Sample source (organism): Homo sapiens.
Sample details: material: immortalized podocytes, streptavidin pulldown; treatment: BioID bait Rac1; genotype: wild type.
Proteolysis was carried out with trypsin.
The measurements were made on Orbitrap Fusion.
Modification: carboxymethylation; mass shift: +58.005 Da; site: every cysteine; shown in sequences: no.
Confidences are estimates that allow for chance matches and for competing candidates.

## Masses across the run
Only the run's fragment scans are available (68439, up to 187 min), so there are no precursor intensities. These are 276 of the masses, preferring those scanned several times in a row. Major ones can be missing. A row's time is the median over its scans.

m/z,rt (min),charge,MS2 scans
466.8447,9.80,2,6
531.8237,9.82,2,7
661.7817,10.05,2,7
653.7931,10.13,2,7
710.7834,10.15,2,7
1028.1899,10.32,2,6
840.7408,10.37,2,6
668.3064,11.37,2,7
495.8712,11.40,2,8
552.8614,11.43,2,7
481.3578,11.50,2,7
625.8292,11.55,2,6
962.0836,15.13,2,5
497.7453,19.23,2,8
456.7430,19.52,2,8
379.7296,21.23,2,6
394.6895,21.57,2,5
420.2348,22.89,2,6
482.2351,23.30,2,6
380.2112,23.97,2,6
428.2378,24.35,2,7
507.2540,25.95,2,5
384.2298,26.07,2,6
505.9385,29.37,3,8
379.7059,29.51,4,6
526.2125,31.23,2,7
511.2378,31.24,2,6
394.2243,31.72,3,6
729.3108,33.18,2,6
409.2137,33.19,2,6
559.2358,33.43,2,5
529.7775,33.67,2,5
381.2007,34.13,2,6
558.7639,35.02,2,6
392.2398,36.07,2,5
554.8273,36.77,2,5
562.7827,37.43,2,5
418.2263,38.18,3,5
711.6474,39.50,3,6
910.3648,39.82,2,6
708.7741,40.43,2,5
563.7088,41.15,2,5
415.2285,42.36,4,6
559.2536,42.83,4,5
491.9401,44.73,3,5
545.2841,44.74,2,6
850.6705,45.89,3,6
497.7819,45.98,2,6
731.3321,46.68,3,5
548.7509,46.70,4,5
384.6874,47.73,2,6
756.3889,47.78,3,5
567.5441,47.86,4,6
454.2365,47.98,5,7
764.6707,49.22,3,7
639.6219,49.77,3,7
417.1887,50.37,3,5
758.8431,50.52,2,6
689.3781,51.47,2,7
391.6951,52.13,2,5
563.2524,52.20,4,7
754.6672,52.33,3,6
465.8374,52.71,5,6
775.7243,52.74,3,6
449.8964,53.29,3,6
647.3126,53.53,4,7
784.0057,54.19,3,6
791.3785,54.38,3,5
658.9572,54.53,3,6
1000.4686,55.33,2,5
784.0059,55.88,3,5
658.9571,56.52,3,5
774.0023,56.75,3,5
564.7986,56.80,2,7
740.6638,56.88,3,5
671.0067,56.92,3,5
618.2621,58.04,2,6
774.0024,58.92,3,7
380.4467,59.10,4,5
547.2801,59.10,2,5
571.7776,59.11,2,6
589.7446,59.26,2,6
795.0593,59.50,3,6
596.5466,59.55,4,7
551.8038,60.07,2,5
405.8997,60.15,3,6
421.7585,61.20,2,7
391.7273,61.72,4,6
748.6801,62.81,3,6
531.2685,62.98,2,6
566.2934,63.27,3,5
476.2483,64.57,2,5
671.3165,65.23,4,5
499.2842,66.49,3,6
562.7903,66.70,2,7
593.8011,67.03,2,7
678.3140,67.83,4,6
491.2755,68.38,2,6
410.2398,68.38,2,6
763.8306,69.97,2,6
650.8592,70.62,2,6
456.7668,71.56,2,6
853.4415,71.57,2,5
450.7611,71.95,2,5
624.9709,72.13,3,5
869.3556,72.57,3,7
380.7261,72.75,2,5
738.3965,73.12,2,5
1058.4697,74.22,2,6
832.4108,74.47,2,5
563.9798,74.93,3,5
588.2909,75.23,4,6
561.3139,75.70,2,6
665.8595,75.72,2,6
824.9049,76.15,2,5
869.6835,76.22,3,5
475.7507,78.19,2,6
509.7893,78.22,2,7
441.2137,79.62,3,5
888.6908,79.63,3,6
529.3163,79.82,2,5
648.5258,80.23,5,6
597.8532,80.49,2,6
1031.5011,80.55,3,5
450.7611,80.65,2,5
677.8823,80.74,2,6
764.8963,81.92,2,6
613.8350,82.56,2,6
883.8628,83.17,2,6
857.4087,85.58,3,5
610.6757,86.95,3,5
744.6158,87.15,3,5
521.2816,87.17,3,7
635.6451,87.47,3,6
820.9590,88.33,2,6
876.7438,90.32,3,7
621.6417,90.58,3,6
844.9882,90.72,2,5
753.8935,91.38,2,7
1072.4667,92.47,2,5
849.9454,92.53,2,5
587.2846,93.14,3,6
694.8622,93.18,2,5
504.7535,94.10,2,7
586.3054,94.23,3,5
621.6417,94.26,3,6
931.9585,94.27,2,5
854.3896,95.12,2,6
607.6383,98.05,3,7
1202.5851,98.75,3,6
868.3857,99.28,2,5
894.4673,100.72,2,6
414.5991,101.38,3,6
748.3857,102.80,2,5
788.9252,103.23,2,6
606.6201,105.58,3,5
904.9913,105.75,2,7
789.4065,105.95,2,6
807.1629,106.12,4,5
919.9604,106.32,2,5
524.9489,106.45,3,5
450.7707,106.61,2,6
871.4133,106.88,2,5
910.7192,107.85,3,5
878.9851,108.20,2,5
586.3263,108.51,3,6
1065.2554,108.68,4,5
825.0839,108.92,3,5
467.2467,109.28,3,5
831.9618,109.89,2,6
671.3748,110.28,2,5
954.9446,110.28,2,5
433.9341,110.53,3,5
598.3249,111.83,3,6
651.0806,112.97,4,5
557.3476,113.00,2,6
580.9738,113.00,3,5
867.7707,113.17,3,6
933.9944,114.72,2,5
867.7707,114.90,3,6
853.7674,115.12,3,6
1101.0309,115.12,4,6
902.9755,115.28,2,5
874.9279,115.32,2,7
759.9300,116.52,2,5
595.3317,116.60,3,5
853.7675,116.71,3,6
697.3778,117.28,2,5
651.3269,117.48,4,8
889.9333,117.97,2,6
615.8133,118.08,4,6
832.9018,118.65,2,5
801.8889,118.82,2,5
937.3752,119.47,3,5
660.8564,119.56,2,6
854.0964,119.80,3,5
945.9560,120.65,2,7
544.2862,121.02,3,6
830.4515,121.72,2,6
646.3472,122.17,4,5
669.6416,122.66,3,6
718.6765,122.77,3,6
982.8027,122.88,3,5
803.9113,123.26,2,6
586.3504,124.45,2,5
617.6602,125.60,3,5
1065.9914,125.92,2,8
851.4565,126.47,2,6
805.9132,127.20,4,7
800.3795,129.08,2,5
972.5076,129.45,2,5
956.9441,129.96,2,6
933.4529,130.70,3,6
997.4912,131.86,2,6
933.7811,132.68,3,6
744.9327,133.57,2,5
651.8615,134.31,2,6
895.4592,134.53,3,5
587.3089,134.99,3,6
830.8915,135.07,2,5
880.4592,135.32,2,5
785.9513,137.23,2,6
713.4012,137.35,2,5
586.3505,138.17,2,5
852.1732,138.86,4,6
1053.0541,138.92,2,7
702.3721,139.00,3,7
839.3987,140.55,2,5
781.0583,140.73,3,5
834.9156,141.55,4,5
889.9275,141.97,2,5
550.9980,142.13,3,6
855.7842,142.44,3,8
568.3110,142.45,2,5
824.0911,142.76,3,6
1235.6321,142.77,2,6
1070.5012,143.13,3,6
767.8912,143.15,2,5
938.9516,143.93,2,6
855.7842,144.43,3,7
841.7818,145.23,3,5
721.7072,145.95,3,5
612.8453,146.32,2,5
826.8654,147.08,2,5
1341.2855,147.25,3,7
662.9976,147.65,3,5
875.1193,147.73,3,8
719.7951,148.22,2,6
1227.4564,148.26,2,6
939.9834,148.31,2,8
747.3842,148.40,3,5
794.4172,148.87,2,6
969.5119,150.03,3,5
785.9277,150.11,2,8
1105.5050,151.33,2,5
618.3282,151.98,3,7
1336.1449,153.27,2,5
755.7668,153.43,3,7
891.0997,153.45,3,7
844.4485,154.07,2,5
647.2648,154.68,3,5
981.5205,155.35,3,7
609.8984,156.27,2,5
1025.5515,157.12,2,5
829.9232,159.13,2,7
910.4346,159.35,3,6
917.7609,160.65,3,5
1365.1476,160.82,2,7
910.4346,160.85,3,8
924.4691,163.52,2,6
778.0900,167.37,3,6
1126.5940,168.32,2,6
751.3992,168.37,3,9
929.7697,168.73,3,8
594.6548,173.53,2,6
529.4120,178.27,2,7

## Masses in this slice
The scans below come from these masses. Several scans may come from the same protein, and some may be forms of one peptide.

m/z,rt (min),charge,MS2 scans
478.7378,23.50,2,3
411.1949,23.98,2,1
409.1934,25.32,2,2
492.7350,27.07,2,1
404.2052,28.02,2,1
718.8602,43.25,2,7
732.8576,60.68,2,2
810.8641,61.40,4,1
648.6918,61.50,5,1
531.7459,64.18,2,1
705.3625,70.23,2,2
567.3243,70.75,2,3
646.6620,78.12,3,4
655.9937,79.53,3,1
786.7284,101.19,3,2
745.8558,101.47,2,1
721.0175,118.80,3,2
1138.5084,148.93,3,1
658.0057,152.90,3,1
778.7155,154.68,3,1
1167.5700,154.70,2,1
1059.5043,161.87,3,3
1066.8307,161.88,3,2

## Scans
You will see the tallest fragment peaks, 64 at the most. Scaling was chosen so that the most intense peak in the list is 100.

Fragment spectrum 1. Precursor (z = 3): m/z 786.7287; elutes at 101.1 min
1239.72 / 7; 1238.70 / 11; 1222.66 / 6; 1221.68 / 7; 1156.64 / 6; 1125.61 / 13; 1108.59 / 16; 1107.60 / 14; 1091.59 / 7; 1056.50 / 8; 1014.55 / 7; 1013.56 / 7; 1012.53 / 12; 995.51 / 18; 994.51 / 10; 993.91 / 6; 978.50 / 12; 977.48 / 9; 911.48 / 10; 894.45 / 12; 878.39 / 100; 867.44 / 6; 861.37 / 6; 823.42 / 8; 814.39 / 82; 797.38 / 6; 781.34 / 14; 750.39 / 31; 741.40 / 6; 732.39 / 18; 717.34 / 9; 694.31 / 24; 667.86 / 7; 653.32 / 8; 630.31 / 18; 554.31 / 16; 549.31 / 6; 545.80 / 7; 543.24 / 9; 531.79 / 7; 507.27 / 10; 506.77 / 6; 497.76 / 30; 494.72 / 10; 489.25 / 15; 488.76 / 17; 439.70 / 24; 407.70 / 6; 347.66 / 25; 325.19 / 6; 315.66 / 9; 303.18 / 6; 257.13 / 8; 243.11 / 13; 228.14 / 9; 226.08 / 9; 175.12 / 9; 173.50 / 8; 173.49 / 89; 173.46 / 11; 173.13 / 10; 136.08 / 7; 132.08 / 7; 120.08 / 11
Sequence: QGAIYHGLATLLNQPSPM[Oxidation]M[Oxidation]QR (0.98)
Protein: Afadin (AFDN, P55196)
Identified fragments:
175.12	y1+
303.18	y2+
694.31	y5+
347.66	y5++
781.34	y6+
878.39	y7+
439.70	y7++
257.13	b3+
911.48	b9+
1012.53	b10+
506.77	b10++
1125.61	b11+
1238.70	b12+
630.31	y5-CH4SO+
315.66	y5-CH4SO++
717.34	y6-CH4SO+
814.39	y7-CH4SO+
861.37	y7-NH3+
407.70	y7-CH4SO++
494.72	y8-H2O++
653.32	b6-NH3+
823.42	b8-NH3+
894.45	b9-NH3+
994.51	b10-H2O+
995.51	b10-NH3+
497.76	b10-H2O++
1107.60	b11-H2O+
1108.59	b11-NH3+
554.31	b11-H2O++
1221.68	b12-NH3+
667.86	b13-H2O++
732.39	b14-NH3++
228.14	int. LN
243.11	int. NQ
136.08	Imm-Y

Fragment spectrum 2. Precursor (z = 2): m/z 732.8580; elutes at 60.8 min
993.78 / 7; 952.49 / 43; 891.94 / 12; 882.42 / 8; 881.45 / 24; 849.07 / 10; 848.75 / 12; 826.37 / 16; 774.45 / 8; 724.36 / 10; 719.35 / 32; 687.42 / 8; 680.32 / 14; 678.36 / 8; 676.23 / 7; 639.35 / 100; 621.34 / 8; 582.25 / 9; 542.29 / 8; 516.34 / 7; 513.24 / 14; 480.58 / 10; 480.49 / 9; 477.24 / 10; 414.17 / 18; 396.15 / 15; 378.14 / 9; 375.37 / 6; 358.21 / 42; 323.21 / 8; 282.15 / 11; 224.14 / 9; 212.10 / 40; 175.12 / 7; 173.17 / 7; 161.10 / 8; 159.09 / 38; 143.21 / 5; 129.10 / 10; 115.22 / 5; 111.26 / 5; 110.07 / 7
Sequence: [Formyl]-SSPNVANQPPSPGGK (0.25); or SS[Formyl]PNVANQPPSPGGK (0.05); or S[Formyl]SPNVANQPPSPGGK (0.05); or something else (0.65)
Localization is not certain.
Protein: Afadin (AFDN, P55196), if the peptide is right
Identified fragments, taking the likeliest candidate:
358.21	y4+
542.29	y6+
639.35	y7+
881.45	y9+
952.49	y10+
414.17	b4+
513.24	b5+
826.37	b8+
129.10	y1-H2O+
621.34	y7-H2O+
396.15	b4-H2O+
212.10	int. PN
282.15	int. PPS

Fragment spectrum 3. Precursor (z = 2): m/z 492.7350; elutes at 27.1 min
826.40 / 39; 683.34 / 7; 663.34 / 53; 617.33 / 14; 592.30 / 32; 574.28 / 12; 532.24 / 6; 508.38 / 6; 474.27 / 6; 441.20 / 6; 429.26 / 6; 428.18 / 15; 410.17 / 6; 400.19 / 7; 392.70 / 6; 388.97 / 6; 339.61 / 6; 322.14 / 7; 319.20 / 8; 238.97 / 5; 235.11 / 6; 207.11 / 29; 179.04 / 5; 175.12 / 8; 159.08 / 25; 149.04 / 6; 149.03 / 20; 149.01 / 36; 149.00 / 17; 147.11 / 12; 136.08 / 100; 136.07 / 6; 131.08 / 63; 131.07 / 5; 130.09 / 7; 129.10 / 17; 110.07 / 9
Sequence: SAYAS[Formyl]GTTAK (0.60); or SAYASGT[Formyl]TAK (0.20); or something else (0.20)
Localization is not certain.
Protein: Afadin (AFDN, P55196)
Identified fragments, taking the likeliest candidate:
147.11	y1+
319.20	y3+
592.30	y6+
663.34	y7+
826.40	y8+
159.08	b2+
322.14	b3+
129.10	y1-H2O+
130.09	y1-NH3+
574.28	y6-H2O+
131.08	a2+
207.11	int. AY-CO
235.11	int. AY
136.08	Imm-Y

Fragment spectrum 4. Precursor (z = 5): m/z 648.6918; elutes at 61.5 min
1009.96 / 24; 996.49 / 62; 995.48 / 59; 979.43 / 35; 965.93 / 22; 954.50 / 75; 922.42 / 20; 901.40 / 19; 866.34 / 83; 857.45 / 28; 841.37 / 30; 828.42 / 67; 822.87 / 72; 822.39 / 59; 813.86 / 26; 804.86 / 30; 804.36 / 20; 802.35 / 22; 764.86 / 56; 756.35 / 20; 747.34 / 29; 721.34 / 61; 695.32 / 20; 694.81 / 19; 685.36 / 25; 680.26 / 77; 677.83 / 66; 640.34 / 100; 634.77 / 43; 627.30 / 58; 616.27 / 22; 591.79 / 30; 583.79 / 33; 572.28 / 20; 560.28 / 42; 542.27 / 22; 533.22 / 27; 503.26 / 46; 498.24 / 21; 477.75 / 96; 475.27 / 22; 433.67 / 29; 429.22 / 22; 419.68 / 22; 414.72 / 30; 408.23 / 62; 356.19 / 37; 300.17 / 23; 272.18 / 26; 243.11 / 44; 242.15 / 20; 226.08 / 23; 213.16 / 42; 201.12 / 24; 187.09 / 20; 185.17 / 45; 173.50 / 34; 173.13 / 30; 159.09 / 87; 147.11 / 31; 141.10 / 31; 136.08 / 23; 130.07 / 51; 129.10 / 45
Sequence: KSDSDM[Oxidation]WINQSSSLDSSTSSQEHLNHSSK via the M+1 peak (0.95)
Protein: Afadin (AFDN, P55196)
Identified fragments:
147.11	y1+
572.28	y5+
685.36	y6+
583.79	y10++
627.30	y11++
677.83	y12++
721.34	y13++
764.86	y14++
922.42	y17++
965.93	y18++
533.22	b5+
680.26	b6+
866.34	b7+
433.67	b7++
979.43	b8+
129.10	y1-H2O+
756.35	y14-NH3++
813.86	y15-NH3++
616.27	b6-CH4SO+
802.35	b7-CH4SO+
356.19	int. INQ
159.09	Imm-W

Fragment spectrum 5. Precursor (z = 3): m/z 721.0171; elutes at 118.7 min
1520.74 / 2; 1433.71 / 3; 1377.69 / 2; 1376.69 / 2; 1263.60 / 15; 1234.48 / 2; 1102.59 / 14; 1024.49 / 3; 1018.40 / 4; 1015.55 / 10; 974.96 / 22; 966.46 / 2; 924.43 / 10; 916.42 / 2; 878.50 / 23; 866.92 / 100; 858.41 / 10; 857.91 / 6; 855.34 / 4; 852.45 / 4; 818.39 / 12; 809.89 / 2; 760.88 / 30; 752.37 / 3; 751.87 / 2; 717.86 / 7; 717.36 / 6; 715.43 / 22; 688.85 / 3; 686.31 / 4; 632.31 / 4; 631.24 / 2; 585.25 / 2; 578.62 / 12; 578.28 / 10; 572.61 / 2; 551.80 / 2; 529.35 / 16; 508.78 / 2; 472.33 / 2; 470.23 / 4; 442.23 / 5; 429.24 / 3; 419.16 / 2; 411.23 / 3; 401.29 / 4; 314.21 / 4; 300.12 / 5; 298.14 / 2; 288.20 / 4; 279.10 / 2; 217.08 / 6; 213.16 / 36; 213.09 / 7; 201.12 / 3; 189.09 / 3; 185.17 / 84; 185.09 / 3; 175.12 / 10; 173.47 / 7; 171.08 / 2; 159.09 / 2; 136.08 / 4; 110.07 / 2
Sequence: LVTDPDSGLCSHYWGAIIR (0.99)
Protein: Afadin (AFDN, P55196)
Identified fragments:
175.12	y1+
288.20	y2+
401.29	y3+
472.33	y4+
529.35	y5+
715.43	y6+
878.50	y7+
1015.55	y8+
1102.59	y9+
551.80	y9++
1263.60	y10+
632.31	y10++
1376.69	y11+
688.85	y11++
1433.71	y12+
717.36	y12++
1520.74	y13+
760.88	y13++
818.39	y14++
866.92	y15++
924.43	y16++
974.96	y17++
1024.49	y18++
213.16	b2+
314.21	b3+
429.24	b4+
751.87	y13-H2O++
857.91	y15-H2O++
411.23	b4-H2O+
185.17	a2+
185.09	int. DP-CO
189.09	int. TD-CO
201.12	int. VT
213.09	int. DP
217.08	int. TD
300.12	int. PDS
419.16	int. SGLC
470.23	int. PDSGL
631.24	int. PDSGLC
110.07	Imm-H
136.08	Imm-Y
159.09	Imm-W
717.86	y12++ isotope
752.37	y13-H2O++ isotope
858.41	y15-H2O++ isotope
1377.69	y11+ isotope

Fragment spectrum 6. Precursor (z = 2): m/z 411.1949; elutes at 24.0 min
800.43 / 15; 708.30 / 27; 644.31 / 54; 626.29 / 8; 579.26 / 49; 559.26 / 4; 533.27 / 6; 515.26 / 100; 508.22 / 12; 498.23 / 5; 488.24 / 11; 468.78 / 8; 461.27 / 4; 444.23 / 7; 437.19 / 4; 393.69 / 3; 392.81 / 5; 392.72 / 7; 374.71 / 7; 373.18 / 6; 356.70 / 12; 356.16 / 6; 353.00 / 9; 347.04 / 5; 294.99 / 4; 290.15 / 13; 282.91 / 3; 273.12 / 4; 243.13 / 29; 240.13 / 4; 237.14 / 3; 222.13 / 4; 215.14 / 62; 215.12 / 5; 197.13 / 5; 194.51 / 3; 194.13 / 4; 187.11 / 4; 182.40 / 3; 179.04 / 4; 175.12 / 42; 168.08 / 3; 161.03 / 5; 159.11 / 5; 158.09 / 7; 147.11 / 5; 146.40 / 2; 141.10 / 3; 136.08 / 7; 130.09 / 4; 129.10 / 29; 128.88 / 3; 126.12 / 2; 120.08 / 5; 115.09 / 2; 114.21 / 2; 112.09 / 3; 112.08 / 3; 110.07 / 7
Sequence: IEAAM[Oxidation]DR (0.99)
Protein: Afadin (AFDN, P55196)
Identified fragments:
175.12	y1+
290.15	y2+
437.19	y3+
508.22	y4+
579.26	y5+
708.30	y6+
243.13	b2+
158.09	y1-NH3+
273.12	y2-NH3+
373.18	y3-CH4SO+
515.26	y5-CH4SO+
644.31	y6-CH4SO+
215.14	a2+
112.09	Imm-R-NH3

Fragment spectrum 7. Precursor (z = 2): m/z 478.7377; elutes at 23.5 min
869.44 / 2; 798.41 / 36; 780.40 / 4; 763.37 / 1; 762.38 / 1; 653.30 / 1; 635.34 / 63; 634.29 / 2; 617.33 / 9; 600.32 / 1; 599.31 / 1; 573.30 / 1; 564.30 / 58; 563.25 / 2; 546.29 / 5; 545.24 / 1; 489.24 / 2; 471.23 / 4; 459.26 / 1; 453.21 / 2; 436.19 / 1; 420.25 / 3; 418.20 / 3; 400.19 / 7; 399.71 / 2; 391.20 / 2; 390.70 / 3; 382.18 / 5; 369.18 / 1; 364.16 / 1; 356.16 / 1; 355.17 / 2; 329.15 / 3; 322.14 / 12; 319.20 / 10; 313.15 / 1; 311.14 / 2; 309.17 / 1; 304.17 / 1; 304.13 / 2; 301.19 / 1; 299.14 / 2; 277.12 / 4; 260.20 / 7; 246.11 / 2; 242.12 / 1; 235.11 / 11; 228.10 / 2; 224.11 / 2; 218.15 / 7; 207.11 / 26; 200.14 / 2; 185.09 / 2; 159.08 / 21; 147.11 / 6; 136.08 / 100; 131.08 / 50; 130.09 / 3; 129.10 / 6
Sequence: SAYASGTTAK (0.99)
Protein: Afadin (AFDN, P55196)
Identified fragments:
147.11	y1+
218.15	y2+
319.20	y3+
420.25	y4+
564.30	y6+
635.34	y7+
798.41	y8+
399.71	y8++
869.44	y9+
159.08	b2+
322.14	b3+
129.10	y1-H2O+
130.09	y1-NH3+
200.14	y2-H2O+
301.19	y3-H2O+
459.26	y5-H2O+
546.29	y6-H2O+
617.33	y7-H2O+
309.17	y7-H2O++
780.40	y8-H2O+
390.70	y8-H2O++
304.13	b3-H2O+
131.08	a2+
207.11	int. AY-CO
228.10	int. SGT-H2O
235.11	int. AY
246.11	int. SGT
136.08	Imm-Y

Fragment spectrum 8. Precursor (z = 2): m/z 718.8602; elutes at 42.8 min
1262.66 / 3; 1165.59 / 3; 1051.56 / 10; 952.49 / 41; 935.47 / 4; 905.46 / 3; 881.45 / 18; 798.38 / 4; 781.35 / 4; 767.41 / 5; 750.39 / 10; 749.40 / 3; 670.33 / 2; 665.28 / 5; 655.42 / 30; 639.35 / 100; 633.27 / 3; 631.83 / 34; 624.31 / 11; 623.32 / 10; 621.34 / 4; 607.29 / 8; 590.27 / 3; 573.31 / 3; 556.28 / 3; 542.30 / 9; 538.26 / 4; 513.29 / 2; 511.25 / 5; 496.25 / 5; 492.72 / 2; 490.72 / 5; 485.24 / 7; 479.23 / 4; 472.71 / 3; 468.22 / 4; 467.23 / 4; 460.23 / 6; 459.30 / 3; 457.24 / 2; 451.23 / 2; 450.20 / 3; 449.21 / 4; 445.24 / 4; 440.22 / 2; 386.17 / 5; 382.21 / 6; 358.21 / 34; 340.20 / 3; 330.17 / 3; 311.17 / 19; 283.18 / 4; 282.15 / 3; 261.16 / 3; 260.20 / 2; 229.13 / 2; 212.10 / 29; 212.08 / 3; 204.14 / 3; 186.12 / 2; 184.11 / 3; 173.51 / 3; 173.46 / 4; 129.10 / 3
Sequence: SSPNVANQPPSPGGK (0.99)
Protein: Afadin (AFDN, P55196)
Identified fragments:
204.14	y2+
261.16	y3+
358.21	y4+
445.24	y5+
542.30	y6+
639.35	y7+
767.41	y8+
881.45	y9+
952.49	y10+
1051.56	y11+
1165.59	y12+
1262.66	y13+
631.83	y13++
386.17	b4+
485.24	b5+
556.28	b6+
798.38	b8+
129.10	y1-H2O+
186.12	y2-H2O+
340.20	y4-H2O+
621.34	y7-H2O+
311.17	y7-H2O++
749.40	y8-H2O+
750.39	y8-NH3+
935.47	y10-NH3+
623.32	y13-NH3++
467.23	b5-H2O+
538.26	b6-H2O+
781.35	b8-NH3+
457.24	a5+
184.11	int. PN-CO
212.10	int. PN
282.15	int. PPS
382.21	int. PNVA
496.25	int. PNVAN
624.31	int. PNVANQ

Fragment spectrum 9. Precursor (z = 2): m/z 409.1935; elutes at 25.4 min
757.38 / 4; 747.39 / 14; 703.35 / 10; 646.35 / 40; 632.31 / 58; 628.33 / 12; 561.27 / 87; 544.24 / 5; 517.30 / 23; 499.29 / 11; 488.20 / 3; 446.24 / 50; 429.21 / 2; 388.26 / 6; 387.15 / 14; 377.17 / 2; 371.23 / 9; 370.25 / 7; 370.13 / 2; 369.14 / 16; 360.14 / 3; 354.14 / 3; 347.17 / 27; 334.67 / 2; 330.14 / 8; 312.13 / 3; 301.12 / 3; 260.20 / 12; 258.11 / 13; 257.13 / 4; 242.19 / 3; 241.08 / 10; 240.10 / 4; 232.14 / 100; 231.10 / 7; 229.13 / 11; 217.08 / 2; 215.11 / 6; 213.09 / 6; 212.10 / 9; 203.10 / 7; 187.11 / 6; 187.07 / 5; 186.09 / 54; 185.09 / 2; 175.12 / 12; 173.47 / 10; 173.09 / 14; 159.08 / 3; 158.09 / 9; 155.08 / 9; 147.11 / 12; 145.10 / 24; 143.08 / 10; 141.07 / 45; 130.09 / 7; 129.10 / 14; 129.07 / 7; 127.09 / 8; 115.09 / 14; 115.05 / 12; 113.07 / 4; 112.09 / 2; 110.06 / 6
Sequence: GGAADVDGR (0.99)
Protein: Afadin (AFDN, P55196)
Identified fragments:
175.12	y1+
232.14	y2+
347.17	y3+
446.24	y4+
561.27	y5+
632.31	y6+
703.35	y7+
115.05	b2+
186.09	b3+
257.13	b4+
215.11	y2-NH3+
330.14	y3-NH3+
429.21	y4-NH3+
544.24	y5-NH3+
354.14	b5-H2O+
158.09	a3+
229.13	a4+
115.09	int. AA-CO
129.07	int. GA
143.08	int. AA
159.08	int. AD-CO
187.07	int. AD
258.11	int. AAD
387.15	int. DVDG
112.09	Imm-R-NH3

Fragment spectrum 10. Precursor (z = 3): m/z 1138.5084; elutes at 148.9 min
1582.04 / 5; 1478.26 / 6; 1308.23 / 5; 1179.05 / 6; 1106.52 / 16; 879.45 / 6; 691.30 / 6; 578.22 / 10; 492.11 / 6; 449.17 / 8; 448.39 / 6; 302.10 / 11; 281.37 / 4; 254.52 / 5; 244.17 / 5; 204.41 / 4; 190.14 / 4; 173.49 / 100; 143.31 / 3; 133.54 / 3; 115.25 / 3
Sequence: [Formyl]-SEGFELYNNSTQNGSPESPQLPWAEYSEPK (0.35); or something else (0.65)
Protein: Afadin (AFDN, P55196), if the peptide is right
Identified fragments:
244.17	y2+
1106.52	y9+
302.10	b3+
449.17	b4+
578.22	b5+
691.30	b6+

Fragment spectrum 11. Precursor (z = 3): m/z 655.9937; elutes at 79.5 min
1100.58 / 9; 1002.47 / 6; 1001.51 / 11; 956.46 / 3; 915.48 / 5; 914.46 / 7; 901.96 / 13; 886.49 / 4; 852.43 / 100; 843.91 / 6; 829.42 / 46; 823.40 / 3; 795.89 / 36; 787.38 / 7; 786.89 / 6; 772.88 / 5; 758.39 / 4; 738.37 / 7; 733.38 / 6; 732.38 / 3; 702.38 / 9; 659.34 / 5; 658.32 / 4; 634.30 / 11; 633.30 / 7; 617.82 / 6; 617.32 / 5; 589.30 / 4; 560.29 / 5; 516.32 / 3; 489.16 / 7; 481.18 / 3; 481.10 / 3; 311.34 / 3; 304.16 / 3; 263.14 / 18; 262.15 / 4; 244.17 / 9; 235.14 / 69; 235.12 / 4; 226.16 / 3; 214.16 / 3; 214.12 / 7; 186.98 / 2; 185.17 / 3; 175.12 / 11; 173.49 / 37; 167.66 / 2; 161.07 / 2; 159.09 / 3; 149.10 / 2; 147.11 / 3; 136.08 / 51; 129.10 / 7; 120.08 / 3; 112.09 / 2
Sequence: YVLS[Formyl]NQYRPDISPTER (0.90)
Protein: Afadin (AFDN, P55196)
Identified fragments:
175.12	y1+
304.16	y2+
589.30	y5+
702.38	y6+
914.46	y8+
617.32	y10++
738.37	y12++
795.89	y13++
852.43	y14++
901.96	y15++
263.14	b2+
786.89	y13-H2O++
787.38	y13-NH3++
843.91	y14-NH3++
772.88	b13-NH3++
823.40	b14-NH3++
235.14	a2+
112.09	Imm-R-NH3
136.08	Imm-Y
617.82	y10++ isotope

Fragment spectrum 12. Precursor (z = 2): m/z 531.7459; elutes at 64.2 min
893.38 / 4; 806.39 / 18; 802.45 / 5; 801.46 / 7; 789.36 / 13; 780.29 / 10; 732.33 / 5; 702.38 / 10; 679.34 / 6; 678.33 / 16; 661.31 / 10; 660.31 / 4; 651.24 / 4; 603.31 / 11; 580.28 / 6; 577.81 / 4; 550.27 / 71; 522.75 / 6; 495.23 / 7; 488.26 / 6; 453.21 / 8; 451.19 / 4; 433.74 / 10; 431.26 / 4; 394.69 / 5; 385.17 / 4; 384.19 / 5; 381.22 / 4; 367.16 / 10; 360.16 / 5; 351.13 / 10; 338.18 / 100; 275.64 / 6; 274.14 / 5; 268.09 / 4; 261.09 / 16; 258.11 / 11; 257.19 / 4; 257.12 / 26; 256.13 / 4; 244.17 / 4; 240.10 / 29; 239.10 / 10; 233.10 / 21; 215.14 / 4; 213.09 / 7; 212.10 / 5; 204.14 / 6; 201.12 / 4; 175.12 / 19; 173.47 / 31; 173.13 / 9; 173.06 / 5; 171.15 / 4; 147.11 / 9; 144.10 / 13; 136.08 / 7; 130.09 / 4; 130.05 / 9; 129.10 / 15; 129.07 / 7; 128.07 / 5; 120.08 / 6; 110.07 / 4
Sequence: [Formyl]-VEQQPDYR (0.85); or something else (0.15)
Protein: Afadin (AFDN, P55196)
Identified fragments:
175.12	y1+
338.18	y2+
453.21	y3+
550.27	y4+
275.64	y4++
678.33	y5+
806.39	y6+
128.07	b1+
257.12	b2+
385.17	b3+
660.31	y5-H2O+
661.31	y5-NH3+
789.36	y6-NH3+
394.69	y6-H2O++
239.10	b2-H2O+
367.16	b3-H2O+
495.23	b4-H2O+
522.75	precursor-H2O++
213.09	int. PD
240.10	int. EQ-H2O
258.11	int. EQ
136.08	Imm-Y

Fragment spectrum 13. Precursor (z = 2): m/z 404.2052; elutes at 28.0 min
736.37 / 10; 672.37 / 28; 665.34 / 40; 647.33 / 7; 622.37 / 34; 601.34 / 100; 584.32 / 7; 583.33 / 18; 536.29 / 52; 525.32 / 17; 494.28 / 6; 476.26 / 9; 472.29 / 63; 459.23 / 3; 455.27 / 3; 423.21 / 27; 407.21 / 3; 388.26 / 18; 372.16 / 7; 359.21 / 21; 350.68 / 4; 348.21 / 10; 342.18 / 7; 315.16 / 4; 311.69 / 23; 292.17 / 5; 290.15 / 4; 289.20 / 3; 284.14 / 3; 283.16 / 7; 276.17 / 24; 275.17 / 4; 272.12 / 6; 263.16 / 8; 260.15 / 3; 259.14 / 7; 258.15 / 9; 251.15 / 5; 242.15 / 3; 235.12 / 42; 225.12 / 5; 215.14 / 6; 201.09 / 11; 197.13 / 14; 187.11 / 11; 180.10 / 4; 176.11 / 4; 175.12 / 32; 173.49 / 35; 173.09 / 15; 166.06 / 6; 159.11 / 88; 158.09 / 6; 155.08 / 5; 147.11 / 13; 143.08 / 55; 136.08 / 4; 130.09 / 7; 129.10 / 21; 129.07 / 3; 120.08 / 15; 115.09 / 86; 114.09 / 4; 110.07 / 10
Sequence: AAELM[Oxidation]TR (0.99)
Protein: Afadin (AFDN, P55196)
Identified fragments:
175.12	y1+
276.17	y2+
423.21	y3+
536.29	y4+
665.34	y5+
736.37	y6+
143.08	b2+
272.12	b3+
158.09	y1-NH3+
258.15	y2-H2O+
259.14	y2-NH3+
359.21	y3-CH4SO+
472.29	y4-CH4SO+
601.34	y5-CH4SO+
647.33	y5-H2O+
672.37	y6-CH4SO+
115.09	a2+

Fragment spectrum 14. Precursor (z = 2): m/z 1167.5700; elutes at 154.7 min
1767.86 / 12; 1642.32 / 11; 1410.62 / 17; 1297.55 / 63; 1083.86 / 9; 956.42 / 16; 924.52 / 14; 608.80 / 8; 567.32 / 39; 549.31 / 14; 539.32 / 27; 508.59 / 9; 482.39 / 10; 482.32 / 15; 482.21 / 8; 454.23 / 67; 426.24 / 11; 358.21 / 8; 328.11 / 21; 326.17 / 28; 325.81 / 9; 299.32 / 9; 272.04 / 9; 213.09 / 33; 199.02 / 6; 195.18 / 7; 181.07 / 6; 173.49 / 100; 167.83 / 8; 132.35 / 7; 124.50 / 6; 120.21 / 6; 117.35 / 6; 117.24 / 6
Sequence: PDLQLPFLLPEDGYSCDVVR (0.90)
Protein: Afadin (AFDN, P55196)
Identified fragments:
956.42	y8+
1297.55	y11+
1410.62	y12+
213.09	b2+
326.17	b3+
454.23	b4+
567.32	b5+
924.52	b8+
549.31	b5-H2O+
426.24	a4+
539.32	a5+
358.21	int. LPF

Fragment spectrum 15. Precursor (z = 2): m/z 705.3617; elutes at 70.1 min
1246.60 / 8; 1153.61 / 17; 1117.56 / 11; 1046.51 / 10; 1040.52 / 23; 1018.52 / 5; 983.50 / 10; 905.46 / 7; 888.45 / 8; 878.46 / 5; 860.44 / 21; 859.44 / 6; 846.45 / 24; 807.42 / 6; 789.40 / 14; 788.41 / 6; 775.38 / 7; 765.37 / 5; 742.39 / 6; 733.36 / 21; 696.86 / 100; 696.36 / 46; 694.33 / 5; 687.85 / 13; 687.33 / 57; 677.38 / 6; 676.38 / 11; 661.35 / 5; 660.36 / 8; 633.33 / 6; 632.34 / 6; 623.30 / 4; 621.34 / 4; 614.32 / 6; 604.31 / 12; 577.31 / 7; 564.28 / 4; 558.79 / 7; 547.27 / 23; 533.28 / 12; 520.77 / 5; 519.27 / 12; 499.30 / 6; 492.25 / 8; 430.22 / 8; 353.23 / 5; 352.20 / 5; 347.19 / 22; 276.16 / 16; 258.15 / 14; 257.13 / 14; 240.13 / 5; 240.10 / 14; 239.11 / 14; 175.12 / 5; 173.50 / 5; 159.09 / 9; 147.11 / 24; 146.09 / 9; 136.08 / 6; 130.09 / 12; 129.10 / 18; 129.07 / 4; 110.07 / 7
Sequence: QQLGHIEAWAEK (0.99)
Protein: Afadin (AFDN, P55196)
Identified fragments:
147.11	y1+
276.16	y2+
347.19	y3+
533.28	y4+
604.31	y5+
733.36	y6+
846.45	y7+
983.50	y8+
492.25	y8++
1040.52	y9+
520.77	y9++
1153.61	y10+
577.31	y10++
257.13	b2+
677.38	b6+
129.10	y1-H2O+
130.09	y1-NH3+
258.15	y2-H2O+
239.11	b2-H2O+
240.10	b2-NH3+
352.20	b3-H2O+
547.27	b5-NH3+
660.36	b6-NH3+
788.41	b7-H2O+
789.40	b7-NH3+
859.44	b8-H2O+
860.44	b8-NH3+
430.22	b8-H2O++
1046.51	b9-NH3+
1117.56	b10-NH3+
558.79	b10-H2O++
1246.60	b11-NH3+
623.30	b11-H2O++
696.36	precursor-H2O++
696.86	precursor-NH3++
110.07	Imm-H
159.09	Imm-W

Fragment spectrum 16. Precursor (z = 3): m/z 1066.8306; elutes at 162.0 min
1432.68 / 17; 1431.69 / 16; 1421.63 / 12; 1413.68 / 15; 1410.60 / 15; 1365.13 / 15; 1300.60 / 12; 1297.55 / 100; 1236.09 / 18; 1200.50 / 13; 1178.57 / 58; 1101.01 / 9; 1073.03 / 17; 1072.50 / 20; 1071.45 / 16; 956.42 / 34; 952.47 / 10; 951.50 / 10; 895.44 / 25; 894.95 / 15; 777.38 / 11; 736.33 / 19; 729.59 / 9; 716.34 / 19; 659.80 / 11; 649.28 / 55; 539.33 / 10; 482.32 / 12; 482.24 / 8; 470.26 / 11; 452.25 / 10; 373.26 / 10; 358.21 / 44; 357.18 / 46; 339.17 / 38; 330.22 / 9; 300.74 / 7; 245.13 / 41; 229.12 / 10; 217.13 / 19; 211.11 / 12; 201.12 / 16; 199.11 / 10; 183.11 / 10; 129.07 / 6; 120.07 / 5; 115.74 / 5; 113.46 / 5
Against scan 14, this peptide measures about 864.34 Da heavier. Shared peaks include scan 14's y8+, y11+ and y12+. Shifted by that mass: scan 14's b5+ to 1431.69 (b12+ here).
Sequence: EVQLEEDPDLQLPFLLPEDGYSCDVVR and a sodium ion in place of a proton (+21.982 Da), position not fixed by the fragments (0.90)
Protein: Afadin (AFDN, P55196)
Identified fragments:
373.26	y3+
736.33	y6+
956.42	y8+
1071.45	y9+
1200.50	y10+
1297.55	y11+
649.28	y11++
1410.60	y12+
1178.57	y20++
1236.09	y21++
1300.60	y22++
1365.13	y23++
229.12	b2+
357.18	b3+
470.26	b4+
1431.69	b12+
211.11	b2-H2O+
339.17	b3-H2O+
452.25	b4-H2O+
1413.68	b12-H2O+
201.12	a2+
217.13	int. PF-CO
245.13	int. PF
358.21	int. LPF
1432.68	b12+ isotope

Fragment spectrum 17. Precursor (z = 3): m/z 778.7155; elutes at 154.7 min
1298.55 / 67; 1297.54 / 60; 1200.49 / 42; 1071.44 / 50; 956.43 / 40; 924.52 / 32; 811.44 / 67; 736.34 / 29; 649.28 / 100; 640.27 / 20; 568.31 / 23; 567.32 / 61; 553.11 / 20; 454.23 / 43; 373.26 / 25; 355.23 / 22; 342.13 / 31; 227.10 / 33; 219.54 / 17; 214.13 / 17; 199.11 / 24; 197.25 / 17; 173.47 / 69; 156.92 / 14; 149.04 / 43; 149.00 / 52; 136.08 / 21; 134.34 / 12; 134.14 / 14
Same neutral mass as scan 14, in a different charge state and at about the same time. Recurring here: that scan's b4+, b5+, b8+, y8+ and y11+.
Sequence: PDLQLPFLLPEDGYSCDVVR (0.90)
Protein: Afadin (AFDN, P55196)
Identified fragments:
373.26	y3+
736.34	y6+
956.43	y8+
1071.44	y9+
1200.49	y10+
1297.54	y11+
649.28	y11++
454.23	b4+
567.32	b5+
811.44	b7+
924.52	b8+
640.27	y11-H2O++
199.11	int. PE-CO
227.10	int. PE
342.13	int. PED
136.08	Imm-Y
1298.55	y11+ isotope

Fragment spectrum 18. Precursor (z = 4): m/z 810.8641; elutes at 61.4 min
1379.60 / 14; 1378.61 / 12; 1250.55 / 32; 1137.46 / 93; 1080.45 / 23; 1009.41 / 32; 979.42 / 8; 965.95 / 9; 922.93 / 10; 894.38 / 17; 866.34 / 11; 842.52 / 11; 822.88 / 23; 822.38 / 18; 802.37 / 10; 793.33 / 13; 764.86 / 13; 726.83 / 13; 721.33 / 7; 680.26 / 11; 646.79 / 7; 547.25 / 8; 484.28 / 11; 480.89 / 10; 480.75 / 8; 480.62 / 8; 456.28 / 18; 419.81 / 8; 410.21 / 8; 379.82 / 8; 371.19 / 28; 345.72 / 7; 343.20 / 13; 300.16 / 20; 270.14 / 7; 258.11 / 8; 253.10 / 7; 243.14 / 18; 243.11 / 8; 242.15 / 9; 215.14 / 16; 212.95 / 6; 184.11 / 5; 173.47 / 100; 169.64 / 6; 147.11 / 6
Sequence: KSDSDM[Oxidation]WINQSSSLDSSTSSQEHLNHSSK via the M+2 peak (0.85); or something else (0.15)
Protein: Afadin (AFDN, P55196)
Identified fragments:
147.11	y1+
721.33	y13++
764.86	y14++
822.38	y15++
965.95	y18++
680.26	b6+
866.34	b7+
979.42	b8+
1080.45	b20++
258.11	b5-H2O++
822.88	y15++ isotope

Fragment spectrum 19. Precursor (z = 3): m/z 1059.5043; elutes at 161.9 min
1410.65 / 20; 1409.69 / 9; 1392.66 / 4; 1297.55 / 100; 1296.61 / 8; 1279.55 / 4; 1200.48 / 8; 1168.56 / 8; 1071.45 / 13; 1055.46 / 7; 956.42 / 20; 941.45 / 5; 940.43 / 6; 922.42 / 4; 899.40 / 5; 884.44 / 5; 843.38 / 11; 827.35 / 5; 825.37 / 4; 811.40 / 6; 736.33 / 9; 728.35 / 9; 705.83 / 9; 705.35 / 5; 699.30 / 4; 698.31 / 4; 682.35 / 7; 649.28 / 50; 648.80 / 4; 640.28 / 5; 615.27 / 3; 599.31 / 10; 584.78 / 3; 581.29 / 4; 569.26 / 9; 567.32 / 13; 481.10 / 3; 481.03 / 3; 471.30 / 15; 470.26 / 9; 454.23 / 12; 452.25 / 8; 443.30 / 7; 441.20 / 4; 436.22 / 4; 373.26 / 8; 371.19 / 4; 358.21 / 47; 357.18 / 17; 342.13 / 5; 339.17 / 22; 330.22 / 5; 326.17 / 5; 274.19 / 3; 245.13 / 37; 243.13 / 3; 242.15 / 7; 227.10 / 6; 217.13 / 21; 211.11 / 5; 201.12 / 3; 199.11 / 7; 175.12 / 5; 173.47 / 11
Against scan 16, this peptide measures about 21.98 Da lighter. Shared peaks include scan 16's b4+, y3+, y6+, y8+, y9+, y10+, y11+ and y11++. Moved by the same mass: that scan's b12+ to 1409.69.
Sequence: EVQLEEDPDLQLPFLLPEDGYSCDVVR (0.99)
Protein: Afadin (AFDN, P55196)
Identified fragments:
175.12	y1+
274.19	y2+
373.26	y3+
736.33	y6+
899.40	y7+
956.42	y8+
1071.45	y9+
1200.48	y10+
1297.55	y11+
649.28	y11++
705.83	y12++
357.18	b3+
470.26	b4+
599.31	b5+
728.35	b6+
843.38	b7+
940.43	b8+
1055.46	b9+
1168.56	b10+
1296.61	b11+
1409.69	b12+
441.20	y7-H2O++
1279.55	y11-H2O+
640.28	y11-H2O++
211.11	b2-H2O+
339.17	b3-H2O+
452.25	b4-H2O+
581.29	b5-H2O+
825.37	b7-H2O+
922.42	b8-H2O+
1392.66	b12-NH3+
201.12	a2+
199.11	int. PE-CO
217.13	int. PF-CO
227.10	int. PE
242.15	int. QL
245.13	int. PF
326.17	int. PDL
342.13	int. EDP
358.21	int. LPF
371.19	int. QLE
454.23	int. PDLQ
471.30	int. LPFL
567.32	int. PDLQL

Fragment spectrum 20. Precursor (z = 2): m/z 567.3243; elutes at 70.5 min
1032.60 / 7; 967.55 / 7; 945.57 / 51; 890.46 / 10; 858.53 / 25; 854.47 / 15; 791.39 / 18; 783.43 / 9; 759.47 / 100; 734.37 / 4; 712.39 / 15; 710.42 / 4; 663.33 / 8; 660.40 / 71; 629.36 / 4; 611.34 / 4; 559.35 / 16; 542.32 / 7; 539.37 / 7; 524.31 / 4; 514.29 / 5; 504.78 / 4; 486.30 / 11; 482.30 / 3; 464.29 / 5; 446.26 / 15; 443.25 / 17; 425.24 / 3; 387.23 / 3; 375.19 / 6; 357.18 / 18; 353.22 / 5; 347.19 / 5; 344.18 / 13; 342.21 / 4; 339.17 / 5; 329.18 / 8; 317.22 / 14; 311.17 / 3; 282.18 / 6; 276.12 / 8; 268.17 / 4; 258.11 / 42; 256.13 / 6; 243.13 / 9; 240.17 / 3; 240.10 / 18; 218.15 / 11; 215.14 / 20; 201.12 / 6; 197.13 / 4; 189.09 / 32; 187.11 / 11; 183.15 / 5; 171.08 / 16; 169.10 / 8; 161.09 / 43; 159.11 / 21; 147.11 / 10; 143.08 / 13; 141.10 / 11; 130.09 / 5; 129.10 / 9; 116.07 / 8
Sequence: TSSVVTLEVAK (0.99)
Protein: Afadin (AFDN, P55196)
Identified fragments:
147.11	y1+
218.15	y2+
317.22	y3+
446.26	y4+
559.35	y5+
660.40	y6+
759.47	y7+
858.53	y8+
945.57	y9+
1032.60	y10+
189.09	b2+
276.12	b3+
375.19	b4+
129.10	y1-H2O+
130.09	y1-NH3+
201.12	y2-NH3+
542.32	y5-NH3+
464.29	y9-H2O++
171.08	b2-H2O+
258.11	b3-H2O+
357.18	b4-H2O+
161.09	a2+
347.19	a4+
159.11	int. SV-CO
187.11	int. SV
197.13	int. TL-H2O
215.14	int. TL
243.13	int. LE
342.21	int. LEV
344.18	int. TLE
387.23	int. SVVT
443.25	int. VTLE
Apparently also in the isolation window: APIAAPEPELK (2+), giving b2+ 169.10, b3+ 282.18, b4+ 353.22, y4+ 486.30, y6+ 712.39, y7+ 783.43, y8+ 854.47, y9+ 967.55

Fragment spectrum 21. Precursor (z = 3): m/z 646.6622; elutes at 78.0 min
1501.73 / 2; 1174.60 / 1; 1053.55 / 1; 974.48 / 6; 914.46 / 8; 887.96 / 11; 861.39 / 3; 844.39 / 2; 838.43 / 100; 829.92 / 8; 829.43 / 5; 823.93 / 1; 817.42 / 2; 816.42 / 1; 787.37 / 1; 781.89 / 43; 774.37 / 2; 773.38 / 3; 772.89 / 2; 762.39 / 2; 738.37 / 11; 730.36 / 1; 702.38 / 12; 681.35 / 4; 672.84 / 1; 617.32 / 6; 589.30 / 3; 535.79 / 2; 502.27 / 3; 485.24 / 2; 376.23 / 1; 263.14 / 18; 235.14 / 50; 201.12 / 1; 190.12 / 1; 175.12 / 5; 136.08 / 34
Compared with scan 11, this peptide measures about 27.99 Da lighter. Shared peaks include scan 11's b2+, y1+, y5+, y6+, y8+, y10++ and y12++. Shifted by that mass, divided by the ion's charge: scan 11's y13++ to 781.89, y14++ to 838.43, y15++ to 887.96.
Sequence: YVLSNQYRPDISPTER (0.99)
Protein: Afadin (AFDN, P55196)
Identified fragments:
175.12	y1+
502.27	y4+
589.30	y5+
702.38	y6+
817.42	y7+
914.46	y8+
535.79	y9++
617.32	y10++
681.35	y11++
738.37	y12++
781.89	y13++
838.43	y14++
887.96	y15++
263.14	b2+
376.23	b3+
485.24	y4-NH3+
1053.55	y9-NH3+
672.84	y11-NH3++
772.89	y13-H2O++
773.38	y13-NH3++
829.43	y14-H2O++
829.92	y14-NH3++
235.14	a2+
201.12	int. LS
136.08	Imm-Y

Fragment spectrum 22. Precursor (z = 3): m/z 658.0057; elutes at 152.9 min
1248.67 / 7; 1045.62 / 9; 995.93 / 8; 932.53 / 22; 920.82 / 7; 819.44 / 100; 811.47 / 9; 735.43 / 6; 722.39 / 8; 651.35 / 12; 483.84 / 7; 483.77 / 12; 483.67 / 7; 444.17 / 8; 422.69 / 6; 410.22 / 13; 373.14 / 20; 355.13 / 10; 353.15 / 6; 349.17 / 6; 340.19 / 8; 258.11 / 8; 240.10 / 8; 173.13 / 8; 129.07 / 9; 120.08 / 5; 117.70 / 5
Sequence: [Formyl]-TQDASGPELILPASIEFR (0.40); or something else (0.60)
Protein: Afadin (AFDN, P55196), if the peptide is right
Identified fragments:
651.35	y5+
722.39	y6+
819.44	y7+
410.22	y7++
932.53	y8+
1045.62	y9+
258.11	b2+
373.14	b3+
444.17	b4+
240.10	b2-H2O+
355.13	b3-H2O+
340.19	int. PEL
120.08	Imm-F

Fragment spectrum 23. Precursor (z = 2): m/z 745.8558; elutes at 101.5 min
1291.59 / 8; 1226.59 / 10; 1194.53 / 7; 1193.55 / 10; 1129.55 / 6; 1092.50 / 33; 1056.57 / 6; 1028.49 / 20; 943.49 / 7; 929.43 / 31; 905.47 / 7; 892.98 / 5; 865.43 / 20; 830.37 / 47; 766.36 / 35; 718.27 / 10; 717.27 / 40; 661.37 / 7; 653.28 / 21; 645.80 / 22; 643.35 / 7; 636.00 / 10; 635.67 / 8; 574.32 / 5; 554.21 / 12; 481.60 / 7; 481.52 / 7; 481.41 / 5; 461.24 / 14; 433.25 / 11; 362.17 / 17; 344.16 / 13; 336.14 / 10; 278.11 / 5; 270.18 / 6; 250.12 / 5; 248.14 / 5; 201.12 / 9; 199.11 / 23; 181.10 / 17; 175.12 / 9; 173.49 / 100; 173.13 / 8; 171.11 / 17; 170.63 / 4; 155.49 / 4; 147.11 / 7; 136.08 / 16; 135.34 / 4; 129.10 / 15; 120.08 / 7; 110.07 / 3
Sequence: LSPTYVLYM[Oxidation]ACR (0.99)
Protein: Afadin (AFDN, P55196)
Identified fragments:
175.12	y1+
336.14	y2+
554.21	y4+
717.27	y5+
830.37	y6+
929.43	y7+
1092.50	y8+
1193.55	y9+
645.80	y10++
201.12	b2+
661.37	b6+
653.28	y5-CH4SO+
766.36	y6-CH4SO+
865.43	y7-CH4SO+
1028.49	y8-CH4SO+
1129.55	y9-CH4SO+
1226.59	y10-CH4SO+
643.35	b6-H2O+
173.13	a2+
270.18	a3+
344.16	int. PTY-H2O
362.17	int. PTY
461.24	int. PTYV
574.32	int. PTYVL
136.08	Imm-Y

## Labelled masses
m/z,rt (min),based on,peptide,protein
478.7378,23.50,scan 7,SAYASGTTAK,AFDN
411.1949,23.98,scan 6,IEAAM[Oxidation]DR,AFDN
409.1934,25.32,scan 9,GGAADVDGR,AFDN
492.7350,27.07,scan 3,SAYAS[Formyl]GTTAK (site uncertain),AFDN
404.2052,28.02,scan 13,AAELM[Oxidation]TR,AFDN
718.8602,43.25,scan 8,SSPNVANQPPSPGGK,AFDN
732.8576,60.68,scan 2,[Formyl]-SSPNVANQPPSPGGK (only a guess),"AFDN, if the peptide is right"
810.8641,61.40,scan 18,KSDSDM[Oxidation]WINQSSSLDSSTSSQEHLNHSSK via the M+2 peak,AFDN
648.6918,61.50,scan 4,KSDSDM[Oxidation]WINQSSSLDSSTSSQEHLNHSSK via the M+1 peak,AFDN
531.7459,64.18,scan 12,[Formyl]-VEQQPDYR,AFDN
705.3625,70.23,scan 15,QQLGHIEAWAEK,AFDN
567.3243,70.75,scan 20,TSSVVTLEVAK,AFDN
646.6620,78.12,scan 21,YVLSNQYRPDISPTER,AFDN
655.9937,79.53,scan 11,YVLS[Formyl]NQYRPDISPTER,AFDN
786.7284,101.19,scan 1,QGAIYHGLATLLNQPSPM[Oxidation]M[Oxidation]QR,AFDN
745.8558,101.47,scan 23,LSPTYVLYM[Oxidation]ACR,AFDN
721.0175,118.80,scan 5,LVTDPDSGLCSHYWGAIIR,AFDN
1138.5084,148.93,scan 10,[Formyl]-SEGFELYNNSTQNGSPESPQLPWAEYSEPK (only a guess),"AFDN, if the peptide is right"
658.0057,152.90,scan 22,[Formyl]-TQDASGPELILPASIEFR (only a guess),"AFDN, if the peptide is right"
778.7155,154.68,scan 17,PDLQLPFLLPEDGYSCDVVR,AFDN
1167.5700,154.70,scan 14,PDLQLPFLLPEDGYSCDVVR,AFDN
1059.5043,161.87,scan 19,EVQLEEDPDLQLPFLLPEDGYSCDVVR,AFDN
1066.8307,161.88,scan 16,"EVQLEEDPDLQLPFLLPEDGYSCDVVR plus a sodium ion in place of a proton (+21.982 Da), site not determined",AFDN

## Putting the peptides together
- Scans 1, 3, 4, 5, 6, 7, 8, 9, 11, 12, 13, 14, 15, 16, 17, 18, 19, 20, 21 and 23: 15 peptides of Afadin (AFDN, P55196). These scans cover residues 578-585, 632-659, 802-832, 920-946, 1043-1051, 1074-1112, 1172-1196 and 1292-1327 of its 1824 residues. Scans 2, 10 and 22 may belong here too.